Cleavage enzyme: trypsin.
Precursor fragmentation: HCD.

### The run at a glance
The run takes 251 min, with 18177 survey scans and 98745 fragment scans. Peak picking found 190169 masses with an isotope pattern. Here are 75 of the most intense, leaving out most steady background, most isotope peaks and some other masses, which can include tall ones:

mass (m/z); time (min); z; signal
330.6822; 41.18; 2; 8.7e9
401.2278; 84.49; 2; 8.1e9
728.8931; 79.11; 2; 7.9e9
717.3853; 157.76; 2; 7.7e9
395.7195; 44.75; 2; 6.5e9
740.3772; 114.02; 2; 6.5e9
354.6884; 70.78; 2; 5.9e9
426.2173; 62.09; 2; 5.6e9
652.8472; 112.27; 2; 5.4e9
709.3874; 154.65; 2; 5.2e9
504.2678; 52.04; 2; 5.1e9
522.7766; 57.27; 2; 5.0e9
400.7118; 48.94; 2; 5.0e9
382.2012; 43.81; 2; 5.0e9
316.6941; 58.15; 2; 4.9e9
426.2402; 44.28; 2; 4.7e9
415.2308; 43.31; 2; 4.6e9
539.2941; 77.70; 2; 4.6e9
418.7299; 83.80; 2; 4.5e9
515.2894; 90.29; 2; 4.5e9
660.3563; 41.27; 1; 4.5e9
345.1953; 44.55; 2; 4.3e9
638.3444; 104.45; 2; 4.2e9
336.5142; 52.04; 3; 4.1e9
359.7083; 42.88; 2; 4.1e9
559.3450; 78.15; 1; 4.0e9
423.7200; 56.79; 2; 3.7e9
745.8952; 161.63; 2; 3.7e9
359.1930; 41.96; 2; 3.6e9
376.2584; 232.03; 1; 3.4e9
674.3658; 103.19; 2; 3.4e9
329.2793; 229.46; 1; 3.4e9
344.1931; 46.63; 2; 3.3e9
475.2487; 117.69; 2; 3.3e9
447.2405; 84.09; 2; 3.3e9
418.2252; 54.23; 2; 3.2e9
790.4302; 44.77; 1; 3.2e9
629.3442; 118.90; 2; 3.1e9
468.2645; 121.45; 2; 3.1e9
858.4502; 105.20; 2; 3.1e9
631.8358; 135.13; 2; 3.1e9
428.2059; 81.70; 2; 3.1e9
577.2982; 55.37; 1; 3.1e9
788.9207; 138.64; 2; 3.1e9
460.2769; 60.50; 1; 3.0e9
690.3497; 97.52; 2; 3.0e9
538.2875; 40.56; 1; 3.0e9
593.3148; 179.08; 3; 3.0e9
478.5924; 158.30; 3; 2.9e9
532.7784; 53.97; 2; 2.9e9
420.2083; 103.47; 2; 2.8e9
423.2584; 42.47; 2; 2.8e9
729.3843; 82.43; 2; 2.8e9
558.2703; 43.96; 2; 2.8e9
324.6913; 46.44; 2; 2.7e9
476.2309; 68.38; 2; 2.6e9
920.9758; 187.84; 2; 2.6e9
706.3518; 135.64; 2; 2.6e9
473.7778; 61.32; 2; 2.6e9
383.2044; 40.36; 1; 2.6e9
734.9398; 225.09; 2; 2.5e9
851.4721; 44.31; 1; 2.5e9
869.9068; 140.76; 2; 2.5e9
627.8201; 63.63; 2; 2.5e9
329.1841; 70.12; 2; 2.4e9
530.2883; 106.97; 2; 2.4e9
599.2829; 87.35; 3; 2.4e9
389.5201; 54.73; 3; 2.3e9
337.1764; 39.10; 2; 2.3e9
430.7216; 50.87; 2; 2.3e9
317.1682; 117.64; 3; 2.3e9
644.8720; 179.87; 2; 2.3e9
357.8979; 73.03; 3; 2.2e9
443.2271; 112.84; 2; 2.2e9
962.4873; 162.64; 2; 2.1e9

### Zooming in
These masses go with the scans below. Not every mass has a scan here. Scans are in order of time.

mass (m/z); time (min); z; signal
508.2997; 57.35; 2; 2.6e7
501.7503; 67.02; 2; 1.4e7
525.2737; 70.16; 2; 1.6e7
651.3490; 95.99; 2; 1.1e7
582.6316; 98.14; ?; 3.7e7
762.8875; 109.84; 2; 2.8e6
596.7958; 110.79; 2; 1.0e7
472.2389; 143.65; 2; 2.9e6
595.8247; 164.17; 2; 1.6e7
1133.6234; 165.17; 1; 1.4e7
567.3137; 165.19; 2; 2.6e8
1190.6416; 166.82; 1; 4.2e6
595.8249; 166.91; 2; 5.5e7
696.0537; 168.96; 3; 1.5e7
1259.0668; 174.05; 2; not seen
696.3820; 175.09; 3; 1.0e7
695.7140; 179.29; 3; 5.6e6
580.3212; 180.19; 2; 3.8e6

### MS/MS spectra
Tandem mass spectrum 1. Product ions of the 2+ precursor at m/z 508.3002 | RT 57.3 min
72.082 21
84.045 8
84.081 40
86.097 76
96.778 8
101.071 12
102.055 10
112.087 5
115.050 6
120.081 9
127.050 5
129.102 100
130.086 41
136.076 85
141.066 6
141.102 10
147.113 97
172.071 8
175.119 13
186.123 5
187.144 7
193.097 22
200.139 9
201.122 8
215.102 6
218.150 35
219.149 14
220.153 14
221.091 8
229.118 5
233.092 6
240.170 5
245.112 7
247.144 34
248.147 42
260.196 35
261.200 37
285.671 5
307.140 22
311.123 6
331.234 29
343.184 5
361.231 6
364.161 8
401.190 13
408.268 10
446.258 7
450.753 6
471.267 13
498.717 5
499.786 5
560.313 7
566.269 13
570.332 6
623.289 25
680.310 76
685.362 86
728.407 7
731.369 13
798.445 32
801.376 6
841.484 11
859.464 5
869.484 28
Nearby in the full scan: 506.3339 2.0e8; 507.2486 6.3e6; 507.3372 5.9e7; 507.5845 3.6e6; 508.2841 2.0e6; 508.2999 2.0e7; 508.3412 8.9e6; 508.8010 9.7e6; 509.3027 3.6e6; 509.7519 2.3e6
Fragment matches: 72.08 = immonium V; 84.05 = immonium Q-NH3; 84.08 = immonium K-NH3; 86.10 = immonium L/I; 101.07 = immonium Q; 112.09 = immonium R-NH3; 129.10 = y1-H2O; 130.09 = y1-NH3; 147.11 = y1; 200.14 = y2-H2O; 201.12 = y2-NH3; 218.15 = y2; 285.67 = b5^2; 331.23 = y3; 343.18 = b6^2; 446.26 = y4; 471.27 = b4; 499.79 = parent-NH3^2; 570.33 = b5; 685.36 = b6; 798.45 = b7; 841.48 = y8-H2O; 869.48 = b8
Candidate: RSQVVDLAK - firm, 99%

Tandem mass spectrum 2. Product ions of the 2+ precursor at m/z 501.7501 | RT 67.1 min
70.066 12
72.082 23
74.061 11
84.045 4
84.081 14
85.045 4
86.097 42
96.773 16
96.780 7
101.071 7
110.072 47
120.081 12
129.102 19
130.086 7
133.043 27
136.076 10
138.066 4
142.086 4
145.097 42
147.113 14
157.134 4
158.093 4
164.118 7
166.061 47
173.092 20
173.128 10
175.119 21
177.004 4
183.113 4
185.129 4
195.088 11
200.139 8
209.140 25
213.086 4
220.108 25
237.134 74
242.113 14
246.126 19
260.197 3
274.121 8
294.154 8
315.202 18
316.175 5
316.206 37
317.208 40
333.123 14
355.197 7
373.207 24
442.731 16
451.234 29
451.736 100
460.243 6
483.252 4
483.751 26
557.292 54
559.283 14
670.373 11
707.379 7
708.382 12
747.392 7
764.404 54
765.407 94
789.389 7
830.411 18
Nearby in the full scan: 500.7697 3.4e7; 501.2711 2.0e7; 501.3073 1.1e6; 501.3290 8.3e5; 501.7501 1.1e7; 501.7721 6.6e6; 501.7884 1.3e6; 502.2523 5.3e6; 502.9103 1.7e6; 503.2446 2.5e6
Fragment matches: 70.07 = immonium P; 74.06 = a1; 84.05 = immonium E-H2O; 84.08 = immonium K-NH3; 86.10 = immonium L/I; 129.10 = y1-H2O; 130.09 = y1-NH3; 133.04 = immonium C(cam); 145.10 = a2; 147.11 = y1; 173.09 = b2; 333.12 = b3; 355.20 = y3-H2O; 373.21 = y3; 460.24 = y4; 557.29 = y5; 670.37 = y6; 830.41 = y7
Candidate: TAC[Carbamidomethyl]IPSPEK - firm, 99%

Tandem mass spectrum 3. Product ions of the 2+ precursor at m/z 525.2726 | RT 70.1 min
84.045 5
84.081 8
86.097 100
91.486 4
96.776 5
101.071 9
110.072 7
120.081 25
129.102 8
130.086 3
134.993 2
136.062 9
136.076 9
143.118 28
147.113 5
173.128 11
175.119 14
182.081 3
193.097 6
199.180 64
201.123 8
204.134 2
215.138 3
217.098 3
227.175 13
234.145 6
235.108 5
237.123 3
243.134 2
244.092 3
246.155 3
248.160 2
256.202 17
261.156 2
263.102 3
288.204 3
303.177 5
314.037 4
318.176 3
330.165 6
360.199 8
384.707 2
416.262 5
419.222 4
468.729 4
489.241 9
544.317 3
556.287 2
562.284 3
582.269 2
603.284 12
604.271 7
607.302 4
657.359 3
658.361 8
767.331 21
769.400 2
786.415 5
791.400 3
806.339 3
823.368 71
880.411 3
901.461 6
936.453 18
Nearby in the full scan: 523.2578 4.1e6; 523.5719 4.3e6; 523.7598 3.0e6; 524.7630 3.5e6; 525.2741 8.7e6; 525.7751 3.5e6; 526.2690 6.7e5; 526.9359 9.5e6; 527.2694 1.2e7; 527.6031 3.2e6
Fragment matches: no ion series assigned
Candidate: no peptide assigned

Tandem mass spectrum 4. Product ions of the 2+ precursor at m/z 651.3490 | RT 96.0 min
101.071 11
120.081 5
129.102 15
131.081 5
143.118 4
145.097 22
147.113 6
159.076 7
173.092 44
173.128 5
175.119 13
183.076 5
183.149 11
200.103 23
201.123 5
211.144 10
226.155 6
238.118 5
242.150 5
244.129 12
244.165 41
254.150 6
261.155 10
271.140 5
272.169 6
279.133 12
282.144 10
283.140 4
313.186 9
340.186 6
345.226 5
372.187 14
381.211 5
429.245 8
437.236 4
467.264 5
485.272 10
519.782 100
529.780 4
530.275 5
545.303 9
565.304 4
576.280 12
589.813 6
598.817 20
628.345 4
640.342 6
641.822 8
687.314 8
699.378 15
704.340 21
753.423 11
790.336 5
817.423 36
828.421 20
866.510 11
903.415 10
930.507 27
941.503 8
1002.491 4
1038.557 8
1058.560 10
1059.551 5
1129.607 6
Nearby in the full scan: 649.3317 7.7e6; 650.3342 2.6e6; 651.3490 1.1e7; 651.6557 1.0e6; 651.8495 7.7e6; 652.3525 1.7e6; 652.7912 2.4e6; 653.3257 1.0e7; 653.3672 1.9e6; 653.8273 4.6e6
Fragment matches: 101.07 = immonium Q; 129.10 = y1-H2O; 145.10 = a2; 147.11 = y1; 173.09 = b2; 226.16 = y2-H2O; 244.13 = b3; 244.17 = y2; 271.14 = internal AAQ; 283.14 = internal GQP; 313.19 = internal AQL; 372.19 = b4; 429.25 = y4; 467.26 = b5-H2O; 485.27 = b5; 565.30 = y10^2; 576.28 = y5; 640.34 = y6-CH4SO; 687.31 = y6-NH3; 704.34 = y6; 753.42 = y7-CH4SO; 817.42 = y7; 866.51 = y8-CH4SO; 930.51 = y8; 1058.56 = y9; 1129.61 = y10
Candidate: TAAQLLQM[Oxidation]GQPK - firm, 99%

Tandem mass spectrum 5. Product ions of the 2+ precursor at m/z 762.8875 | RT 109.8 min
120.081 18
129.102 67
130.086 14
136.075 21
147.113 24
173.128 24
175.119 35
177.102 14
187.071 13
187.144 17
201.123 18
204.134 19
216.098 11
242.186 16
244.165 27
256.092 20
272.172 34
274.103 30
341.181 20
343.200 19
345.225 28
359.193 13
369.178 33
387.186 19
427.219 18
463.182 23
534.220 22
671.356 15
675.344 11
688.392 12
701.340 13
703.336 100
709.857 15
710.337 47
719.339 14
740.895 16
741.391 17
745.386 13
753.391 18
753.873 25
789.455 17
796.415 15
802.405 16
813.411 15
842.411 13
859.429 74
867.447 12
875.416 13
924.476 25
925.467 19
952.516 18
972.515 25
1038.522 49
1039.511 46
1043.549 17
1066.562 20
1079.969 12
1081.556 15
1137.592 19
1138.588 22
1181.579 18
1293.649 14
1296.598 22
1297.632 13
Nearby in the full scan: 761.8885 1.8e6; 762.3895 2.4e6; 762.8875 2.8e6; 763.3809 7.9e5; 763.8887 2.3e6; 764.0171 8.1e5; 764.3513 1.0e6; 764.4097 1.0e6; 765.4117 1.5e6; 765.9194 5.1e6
Fragment matches: 129.10 = y1-H2O; 130.09 = y1-NH3; 136.08 = immonium Y; 147.11 = y1; 201.12 = y2-NH3; 688.39 = y8; 753.39 = parent-H2O^2; 753.87 = parent-NH3^2; 789.46 = y9; 952.52 = y10; 1081.56 = y11
Candidate: VSANAEYTAAVTGAAK with an M+1 precursor - fair, 70%; or VSAN[Deamidated]AEYTAAVTGAAK - speculative, 5%; or none of these - speculative, 25%

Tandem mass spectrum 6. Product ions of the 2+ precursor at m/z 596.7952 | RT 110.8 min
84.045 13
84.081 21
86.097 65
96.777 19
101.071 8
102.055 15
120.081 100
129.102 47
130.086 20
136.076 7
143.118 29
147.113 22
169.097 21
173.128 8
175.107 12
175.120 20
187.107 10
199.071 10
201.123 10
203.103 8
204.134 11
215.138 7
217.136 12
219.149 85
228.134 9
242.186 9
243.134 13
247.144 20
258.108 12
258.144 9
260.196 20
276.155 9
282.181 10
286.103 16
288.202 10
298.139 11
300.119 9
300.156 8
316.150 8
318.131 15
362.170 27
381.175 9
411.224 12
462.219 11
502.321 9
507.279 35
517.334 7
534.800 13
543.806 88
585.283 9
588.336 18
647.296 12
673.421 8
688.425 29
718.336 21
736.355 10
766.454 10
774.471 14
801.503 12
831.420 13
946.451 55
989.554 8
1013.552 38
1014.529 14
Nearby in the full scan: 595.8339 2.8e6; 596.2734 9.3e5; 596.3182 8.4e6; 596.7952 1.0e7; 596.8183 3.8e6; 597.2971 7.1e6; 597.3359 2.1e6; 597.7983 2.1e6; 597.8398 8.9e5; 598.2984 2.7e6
Fragment matches: 84.05 = immonium E-H2O; 84.08 = immonium K-NH3; 86.10 = immonium L/I; 102.06 = immonium E; 120.08 = immonium F; 129.10 = y1-H2O; 130.09 = y1-NH3; 147.11 = y1; 219.15 = a2; 247.14 = b2; 258.11 = internal AAD; 258.14 = y2-H2O; 276.16 = y2; 300.16 = internal DLA; 362.17 = b3; 462.22 = y4; 647.30 = y6; 718.34 = y7; 831.42 = y8; 946.45 = y9
Candidate: FVDLANAADEK - firm, 99%

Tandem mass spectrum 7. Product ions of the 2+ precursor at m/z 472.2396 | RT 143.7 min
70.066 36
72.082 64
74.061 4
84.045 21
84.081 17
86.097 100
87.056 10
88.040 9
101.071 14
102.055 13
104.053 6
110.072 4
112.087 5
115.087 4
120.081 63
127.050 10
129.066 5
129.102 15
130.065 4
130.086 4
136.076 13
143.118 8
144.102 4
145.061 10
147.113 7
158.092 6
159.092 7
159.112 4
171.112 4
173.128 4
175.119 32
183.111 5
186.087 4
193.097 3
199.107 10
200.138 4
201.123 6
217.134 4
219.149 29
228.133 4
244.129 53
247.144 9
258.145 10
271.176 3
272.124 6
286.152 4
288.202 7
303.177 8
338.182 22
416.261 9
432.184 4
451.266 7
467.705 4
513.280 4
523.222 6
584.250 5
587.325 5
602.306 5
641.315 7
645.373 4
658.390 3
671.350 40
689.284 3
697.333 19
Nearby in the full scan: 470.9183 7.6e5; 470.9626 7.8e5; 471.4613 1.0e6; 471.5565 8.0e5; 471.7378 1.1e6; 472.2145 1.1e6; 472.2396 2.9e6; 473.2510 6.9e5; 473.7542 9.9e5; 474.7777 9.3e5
Fragment matches: 72.08 = immonium V; 86.10 = immonium L/I; 88.04 = immonium D; 104.05 = immonium M; 112.09 = immonium R-NH3; 120.08 = immonium F; 136.08 = immonium Y; 158.09 = y1-NH3; 175.12 = y1; 219.15 = a2; 247.14 = b2; 338.18 = y2; 523.22 = internal LMDY; 584.25 = y4; 697.33 = y5
Candidate: FVLMDYR - good, 90%

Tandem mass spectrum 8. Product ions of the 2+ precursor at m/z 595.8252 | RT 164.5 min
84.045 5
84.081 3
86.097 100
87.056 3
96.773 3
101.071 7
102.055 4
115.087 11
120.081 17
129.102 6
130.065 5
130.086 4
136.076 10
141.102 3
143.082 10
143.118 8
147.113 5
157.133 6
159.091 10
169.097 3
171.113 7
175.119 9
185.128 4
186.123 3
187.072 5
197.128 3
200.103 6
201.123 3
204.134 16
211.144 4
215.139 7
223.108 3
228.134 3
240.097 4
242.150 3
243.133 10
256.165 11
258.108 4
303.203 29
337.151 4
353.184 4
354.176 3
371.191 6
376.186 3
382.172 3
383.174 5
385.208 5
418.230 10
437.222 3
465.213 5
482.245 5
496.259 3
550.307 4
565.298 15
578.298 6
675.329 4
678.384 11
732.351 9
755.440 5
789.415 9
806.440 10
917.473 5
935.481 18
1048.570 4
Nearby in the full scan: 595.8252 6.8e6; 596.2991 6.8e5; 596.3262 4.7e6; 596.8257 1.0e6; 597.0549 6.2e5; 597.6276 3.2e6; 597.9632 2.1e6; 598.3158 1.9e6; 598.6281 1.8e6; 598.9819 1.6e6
Fragment matches: 84.05 = immonium E-H2O; 86.10 = immonium L/I; 101.07 = immonium Q; 102.06 = immonium E; 115.09 = a2; 120.08 = immonium F; 143.08 = b2; 157.13 = internal AI-CO; 185.13 = internal AI; 186.12 = y1-H2O; 204.13 = y1; 215.14 = internal IE-CO; 240.10 = internal EQ-H2O; 242.15 = internal QL; 243.13 = internal IE; 256.17 = b3; 258.11 = internal EQ; 303.20 = y2; 353.18 = internal IEQ-H2O; 371.19 = internal IEQ; 376.19 = internal LFD; 385.21 = b4; 418.23 = y3; 565.30 = y4; 678.38 = y5; 789.42 = y6-NH3; 806.44 = y6; 917.47 = y7-H2O; 935.48 = y7; 1048.57 = y8
Candidate: AAIEQLFDVK[Carbamidomethyl] - speculative, 35%; or AAIEQLFD[Carbamidomethyl]VK - speculative, 5%; or none of these - tentative, 60%

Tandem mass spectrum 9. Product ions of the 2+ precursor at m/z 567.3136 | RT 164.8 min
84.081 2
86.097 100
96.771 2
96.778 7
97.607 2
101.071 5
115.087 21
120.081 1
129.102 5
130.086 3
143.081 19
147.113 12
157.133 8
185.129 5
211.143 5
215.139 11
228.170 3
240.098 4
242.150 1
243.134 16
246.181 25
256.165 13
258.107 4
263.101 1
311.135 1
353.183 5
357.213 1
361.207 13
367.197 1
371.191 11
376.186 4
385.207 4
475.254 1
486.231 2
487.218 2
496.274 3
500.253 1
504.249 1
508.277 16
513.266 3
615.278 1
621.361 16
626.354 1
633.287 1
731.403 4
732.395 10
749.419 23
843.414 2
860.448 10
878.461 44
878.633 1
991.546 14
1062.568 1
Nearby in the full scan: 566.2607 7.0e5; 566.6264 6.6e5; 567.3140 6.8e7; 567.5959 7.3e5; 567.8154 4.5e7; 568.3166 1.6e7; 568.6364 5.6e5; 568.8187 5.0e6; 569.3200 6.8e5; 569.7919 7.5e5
Fragment matches: 84.08 = immonium K-NH3; 86.10 = immonium L/I; 101.07 = immonium Q; 115.09 = a2; 120.08 = immonium F; 129.10 = y1-H2O; 130.09 = y1-NH3; 143.08 = b2; 147.11 = y1; 157.13 = internal AI-CO; 185.13 = internal AI; 215.14 = internal IE-CO; 228.17 = a3; 240.10 = internal EQ-H2O; 242.15 = internal QL; 243.13 = internal IE; 246.18 = y2; 256.17 = b3; 258.11 = internal EQ; 263.10 = internal FD; 353.18 = internal IEQ-H2O; 357.21 = a4; 361.21 = y3; 367.20 = b4-H2O; 371.19 = internal IEQ; 376.19 = internal LFD; 385.21 = b4; 475.25 = internal LFDV; 496.27 = y8^2; 508.28 = y4; 513.27 = b5; 621.36 = y5; 626.35 = b6; 731.40 = y6-H2O; 732.40 = y6-NH3; 749.42 = y6; 860.45 = y7-H2O; 878.46 = y7; 991.55 = y8
Candidate: AAIEQLFDVK - firm, 99%

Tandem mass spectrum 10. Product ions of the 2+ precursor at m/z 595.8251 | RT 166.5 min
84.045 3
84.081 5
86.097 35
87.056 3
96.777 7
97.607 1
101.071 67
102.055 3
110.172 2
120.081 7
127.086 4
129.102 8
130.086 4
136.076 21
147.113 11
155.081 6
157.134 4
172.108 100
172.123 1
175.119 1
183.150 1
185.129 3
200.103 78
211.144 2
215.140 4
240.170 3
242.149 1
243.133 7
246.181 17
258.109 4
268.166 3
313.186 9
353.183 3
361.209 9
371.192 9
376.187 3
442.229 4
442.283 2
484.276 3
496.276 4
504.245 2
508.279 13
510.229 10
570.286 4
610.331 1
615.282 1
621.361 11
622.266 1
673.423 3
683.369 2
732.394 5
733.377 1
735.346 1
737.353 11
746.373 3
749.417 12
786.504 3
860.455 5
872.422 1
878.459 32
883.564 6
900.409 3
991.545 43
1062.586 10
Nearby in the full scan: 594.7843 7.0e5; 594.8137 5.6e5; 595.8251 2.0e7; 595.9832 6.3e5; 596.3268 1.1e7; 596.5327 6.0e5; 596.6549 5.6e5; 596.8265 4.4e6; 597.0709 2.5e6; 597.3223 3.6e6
Relative to scan 9, this peptide measures about 57.02 Da heavier. Shared peaks include that scan's y2, y3, y4, y5, y6, y7, y8 and y8^2. Shifted by that mass: scan 9's b2 to 200.10, b3 to 313.19, b4 to 442.23, b5 to 570.29, b6 to 683.37.
Fragment matches: 84.05 = immonium E-H2O; 84.08 = immonium K-NH3; 86.10 = immonium L/I; 101.07 = a1; 102.06 = immonium E; 120.08 = immonium F; 129.10 = y1-H2O; 130.09 = y1-NH3; 147.11 = y1; 157.13 = internal AI-CO; 172.11 = a2; 185.13 = internal AI; 200.10 = b2; 215.14 = internal IE-CO; 242.15 = internal QL; 243.13 = internal IE; 246.18 = y2; 258.11 = internal EQ; 313.19 = b3; 353.18 = internal IEQ-H2O; 361.21 = y3; 371.19 = internal IEQ; 376.19 = internal LFD; 442.23 = b4; 484.28 = internal IEQL; 496.28 = y8^2; 504.25 = internal QLFD; 508.28 = y4; 570.29 = b5; 621.36 = y5; 683.37 = b6; 732.39 = y6-NH3; 749.42 = y6; 860.46 = y7-H2O; 878.46 = y7; 991.55 = y8; 1062.59 = y9
Candidate: [Carbamidomethyl]-AAIEQLFDVK - good, 85%; or none of these - speculative, 15%

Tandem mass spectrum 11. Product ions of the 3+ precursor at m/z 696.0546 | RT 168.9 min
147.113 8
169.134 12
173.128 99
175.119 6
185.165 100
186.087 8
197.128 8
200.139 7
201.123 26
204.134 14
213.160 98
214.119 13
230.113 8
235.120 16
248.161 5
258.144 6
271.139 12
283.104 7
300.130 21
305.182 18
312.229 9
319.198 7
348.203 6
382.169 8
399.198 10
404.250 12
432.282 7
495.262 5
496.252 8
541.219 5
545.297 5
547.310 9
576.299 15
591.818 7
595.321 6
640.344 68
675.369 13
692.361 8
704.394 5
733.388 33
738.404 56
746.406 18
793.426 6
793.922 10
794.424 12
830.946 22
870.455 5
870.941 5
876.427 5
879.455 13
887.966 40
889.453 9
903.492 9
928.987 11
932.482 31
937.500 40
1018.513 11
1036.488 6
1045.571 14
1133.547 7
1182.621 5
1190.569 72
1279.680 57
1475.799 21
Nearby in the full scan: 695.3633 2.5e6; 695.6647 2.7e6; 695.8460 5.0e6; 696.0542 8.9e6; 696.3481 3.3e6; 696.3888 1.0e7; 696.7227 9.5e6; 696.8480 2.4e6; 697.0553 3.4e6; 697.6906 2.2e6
Fragment matches: 147.11 = y1; 169.13 = internal PV-CO; 173.13 = internal VT-CO; 185.17 = a2; 186.09 = internal GQ; 197.13 = internal PV; 201.12 = internal VT; 204.13 = y2; 213.16 = b2; 214.12 = internal VN; 235.12 = internal PH; 258.14 = internal VTG; 271.14 = internal VNG; 300.13 = internal NGQ; 305.18 = y3; 312.23 = b3; 348.20 = internal PHL; 399.20 = internal VNGQ; 404.25 = y4; 576.30 = y6; 591.82 = y11^2; 640.34 = y12^2; 675.37 = y7; 738.40 = y14^2; 746.41 = y8; 793.43 = y15-H2O^2; 793.92 = y15-NH3^2; 794.42 = y15-NH3^2 iso1; 830.95 = y16^2; 879.46 = y17-NH3^2; 887.97 = y17^2; 928.99 = y18-NH3^2; 932.48 = y9; 937.50 = y18^2; 1045.57 = y10; 1182.62 = y11; 1279.68 = y12; 1475.80 = y14
Candidate: VLVNGQPVPHLWAVGDVTGK - firm, 99%

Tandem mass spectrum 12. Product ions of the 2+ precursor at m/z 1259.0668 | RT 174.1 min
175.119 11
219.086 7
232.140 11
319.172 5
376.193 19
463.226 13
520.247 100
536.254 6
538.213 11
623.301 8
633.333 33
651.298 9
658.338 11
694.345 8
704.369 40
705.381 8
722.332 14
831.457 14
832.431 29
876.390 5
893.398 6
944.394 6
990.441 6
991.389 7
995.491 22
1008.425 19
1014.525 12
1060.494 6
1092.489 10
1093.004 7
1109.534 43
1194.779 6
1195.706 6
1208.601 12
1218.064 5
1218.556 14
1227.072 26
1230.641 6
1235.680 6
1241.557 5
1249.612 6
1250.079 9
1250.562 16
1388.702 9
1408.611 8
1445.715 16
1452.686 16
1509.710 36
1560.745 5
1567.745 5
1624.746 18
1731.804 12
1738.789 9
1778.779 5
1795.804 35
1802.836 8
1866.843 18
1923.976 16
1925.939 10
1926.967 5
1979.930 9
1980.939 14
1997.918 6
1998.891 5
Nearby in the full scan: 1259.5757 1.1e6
Fragment matches: 175.12 = y1; 232.14 = y2; 319.17 = y3; 376.19 = y4; 463.23 = y5; 520.25 = y6; 538.21 = b4; 623.30 = a5; 633.33 = y7; 651.30 = b5; 658.34 = b6-CH4SO; 704.37 = y8; 722.33 = b6; 832.43 = y9; 893.40 = b8; 991.39 = b9-NH3; 995.49 = y10; 1008.43 = b9; 1060.49 = y22-CH4SO^2; 1092.49 = y22^2; 1109.53 = y11; 1208.60 = y12; 1227.07 = parent-CH4SO^2; 1250.56 = parent-NH3^2; 1408.61 = b13; 1445.72 = y15-CH4SO; 1452.69 = y14; 1509.71 = y15; 1560.75 = y16-CH4SO; 1624.75 = y16; 1731.80 = y18-CH4SO; 1738.79 = y17; 1778.78 = y18-NH3; 1795.80 = y18; 1802.84 = y19-CH4SO; 1866.84 = y19; 1979.93 = y20; 1980.94 = y20 iso1
Candidate: WFGM[Oxidation]LAGNDGPM[Oxidation]VNYQAIGSGSGR - firm, 99%

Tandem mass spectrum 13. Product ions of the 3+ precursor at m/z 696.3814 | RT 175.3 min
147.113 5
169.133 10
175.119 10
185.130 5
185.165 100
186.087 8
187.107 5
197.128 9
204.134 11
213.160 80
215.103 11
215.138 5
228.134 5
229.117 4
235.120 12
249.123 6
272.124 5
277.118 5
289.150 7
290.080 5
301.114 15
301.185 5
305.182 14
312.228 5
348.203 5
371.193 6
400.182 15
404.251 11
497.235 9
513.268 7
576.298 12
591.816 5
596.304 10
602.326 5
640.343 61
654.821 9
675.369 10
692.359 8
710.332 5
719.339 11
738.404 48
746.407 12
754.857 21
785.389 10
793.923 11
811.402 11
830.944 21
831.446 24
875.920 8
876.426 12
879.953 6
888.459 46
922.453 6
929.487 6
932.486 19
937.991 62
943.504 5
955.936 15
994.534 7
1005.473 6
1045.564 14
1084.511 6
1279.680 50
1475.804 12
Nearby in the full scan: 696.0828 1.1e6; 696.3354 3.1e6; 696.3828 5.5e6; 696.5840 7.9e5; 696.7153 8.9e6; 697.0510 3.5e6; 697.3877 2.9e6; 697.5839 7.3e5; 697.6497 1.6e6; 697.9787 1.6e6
Against scan 11, this peptide measures about 0.98 Da heavier. Shared peaks include scan 11's y9, y10, y11^2, y12, y12^2, y14, y14^2 and y16^2. Moved by the same mass, divided by the ion's charge: scan 11's y17^2 to 888.46, y18^2 to 937.99.
Fragment matches: 147.11 = y1; 169.13 = internal PV-CO; 185.17 = a2; 186.09 = internal GQ; 187.11 = y2-NH3; 197.13 = internal PV; 204.13 = y2; 213.16 = b2; 215.10 = internal VN[Deamidated]; 228.13 = internal AVG; 235.12 = internal PH; 272.12 = internal VN[Deamidated]G; 301.11 = internal N[Deamidated]GQ; 305.18 = y3; 312.23 = b3; 348.20 = internal PHL; 371.19 = internal VGDV; 400.18 = internal VN[Deamidated]GQ; 404.25 = y4; 576.30 = y6; 591.82 = y11^2; 640.34 = y12^2; 675.37 = y7; 692.36 = b7-NH3; 738.40 = y14^2; 746.41 = y8; 793.92 = y15-NH3^2; 830.94 = y16^2; 831.45 = y16^2 iso1; 888.46 = y17^2; 932.49 = y9; 937.99 = y18^2; 994.53 = y19^2; 1045.56 = y10; 1279.68 = y12; 1475.80 = y14
Candidate: VLVN[Deamidated]GQPVPHLWAVGDVTGK - firm, 98%

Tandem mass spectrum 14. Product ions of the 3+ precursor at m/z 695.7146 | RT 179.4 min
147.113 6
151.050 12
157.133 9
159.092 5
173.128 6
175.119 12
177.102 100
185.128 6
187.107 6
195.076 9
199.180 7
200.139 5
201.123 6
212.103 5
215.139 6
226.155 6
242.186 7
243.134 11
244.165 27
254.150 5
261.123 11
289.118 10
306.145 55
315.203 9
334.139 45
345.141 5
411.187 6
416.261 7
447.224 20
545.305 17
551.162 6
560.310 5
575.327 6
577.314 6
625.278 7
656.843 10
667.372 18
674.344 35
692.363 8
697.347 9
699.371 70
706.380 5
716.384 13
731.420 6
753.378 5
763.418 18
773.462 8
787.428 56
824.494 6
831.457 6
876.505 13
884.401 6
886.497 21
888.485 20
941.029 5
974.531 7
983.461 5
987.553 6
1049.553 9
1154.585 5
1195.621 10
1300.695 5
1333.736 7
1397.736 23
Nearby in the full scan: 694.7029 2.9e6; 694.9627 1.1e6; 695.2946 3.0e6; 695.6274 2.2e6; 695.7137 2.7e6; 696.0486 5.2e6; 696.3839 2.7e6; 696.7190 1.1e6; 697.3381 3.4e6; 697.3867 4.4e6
Fragment matches: 147.11 = y1; 157.13 = internal IA-CO; 177.10 = a1; 185.13 = internal IA; 215.14 = internal EL-CO; 226.16 = y2-H2O; 242.19 = internal IK; 243.13 = internal EL; 244.17 = y2; 306.15 = a2; 315.20 = y3; 334.14 = b2; 411.19 = internal PPTD; 447.22 = b3; 560.31 = b4; 575.33 = y5; 656.84 = b11^2; 667.37 = y13-CH4SO^2; 699.37 = y13^2; 706.38 = b12^2; 731.42 = y14-CH4SO^2; 763.42 = y14^2; 773.46 = y7; 824.49 = y8-CH4SO; 876.51 = y16^2; 888.49 = y8; 941.03 = y17^2; 987.55 = y9; 1300.70 = y12; 1333.74 = y13-CH4SO; 1397.74 = y13
Candidate: [Carbamidomethyl]-FELIKPPTDVDVVM[Oxidation]IAPK - fair, 80%; or FE[Carbamidomethyl]LIKPPTDVDVVM[Oxidation]IAPK - speculative, 5%; or none of these - speculative, 15%

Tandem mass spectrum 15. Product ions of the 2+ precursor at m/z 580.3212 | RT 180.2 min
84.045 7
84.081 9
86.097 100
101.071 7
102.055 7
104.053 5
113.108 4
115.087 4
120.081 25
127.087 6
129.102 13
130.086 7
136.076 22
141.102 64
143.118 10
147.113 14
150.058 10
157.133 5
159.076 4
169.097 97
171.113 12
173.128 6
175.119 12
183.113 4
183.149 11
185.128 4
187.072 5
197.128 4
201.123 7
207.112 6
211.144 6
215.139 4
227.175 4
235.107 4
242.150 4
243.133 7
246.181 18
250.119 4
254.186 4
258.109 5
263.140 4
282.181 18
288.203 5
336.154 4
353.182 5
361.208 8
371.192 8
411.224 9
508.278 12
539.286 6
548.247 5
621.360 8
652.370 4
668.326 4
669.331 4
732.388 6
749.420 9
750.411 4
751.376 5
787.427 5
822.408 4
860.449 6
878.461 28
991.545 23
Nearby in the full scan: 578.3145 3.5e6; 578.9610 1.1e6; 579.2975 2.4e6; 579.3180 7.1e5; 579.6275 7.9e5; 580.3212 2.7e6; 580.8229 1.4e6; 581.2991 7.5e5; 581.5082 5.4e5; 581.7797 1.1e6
Compared with scan 9, the neutral mass is about 26.02 Da heavier. Shared peaks include scan 9's y1, y2, y3, y4, y5, y6, y7 and y8. Moved by the same mass: scan 9's b2 to 169.10, b3 to 282.18, b4 to 411.22, b5 to 539.29, b6 to 652.37.
Fragment matches: 84.05 = immonium E-H2O; 84.08 = immonium K-NH3; 86.10 = immonium L/I; 101.07 = immonium Q; 102.06 = immonium E; 120.08 = immonium F; 129.10 = y1-H2O; 130.09 = y1-NH3; 141.10 = a2; 147.11 = y1; 157.13 = internal AI-CO; 169.10 = b2; 185.13 = internal AI; 215.14 = internal IE-CO; 242.15 = internal QL; 243.13 = internal IE; 246.18 = y2; 254.19 = a3; 258.11 = internal EQ; 282.18 = b3; 353.18 = internal IEQ-H2O; 361.21 = y3; 371.19 = internal IEQ; 411.22 = b4; 508.28 = y4; 539.29 = b5; 621.36 = y5; 652.37 = b6; 732.39 = y6-NH3; 749.42 = y6; 860.45 = y7-H2O; 878.46 = y7; 991.55 = y8
Candidate: [Delta:H(2)C(2)]-AAIEQLFDVK - good, 85%; or none of these - speculative, 15%

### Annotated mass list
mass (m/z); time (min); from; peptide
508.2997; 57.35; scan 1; RSQVVDLAK
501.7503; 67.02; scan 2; TAC[Carbamidomethyl]IPSPEK
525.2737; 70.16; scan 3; not assigned
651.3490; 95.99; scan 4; TAAQLLQM[Oxidation]GQPK
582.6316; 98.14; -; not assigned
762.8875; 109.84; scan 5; VSANAEYTAAVTGAAK with an M+1 precursor (uncertain)
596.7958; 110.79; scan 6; FVDLANAADEK
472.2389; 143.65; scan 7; FVLMDYR
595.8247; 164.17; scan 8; AAIEQLFDVK[Carbamidomethyl] (only a guess)
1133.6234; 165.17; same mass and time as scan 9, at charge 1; AAIEQLFDVK
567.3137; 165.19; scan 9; AAIEQLFDVK
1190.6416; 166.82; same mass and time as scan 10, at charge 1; [Carbamidomethyl]-AAIEQLFDVK
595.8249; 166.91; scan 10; [Carbamidomethyl]-AAIEQLFDVK
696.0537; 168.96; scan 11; VLVNGQPVPHLWAVGDVTGK
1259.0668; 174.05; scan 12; WFGM[Oxidation]LAGNDGPM[Oxidation]VNYQAIGSGSGR
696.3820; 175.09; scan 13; VLVN[Deamidated]GQPVPHLWAVGDVTGK
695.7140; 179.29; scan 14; [Carbamidomethyl]-FELIKPPTDVDVVM[Oxidation]IAPK (site uncertain)
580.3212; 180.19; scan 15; [Delta:H(2)C(2)]-AAIEQLFDVK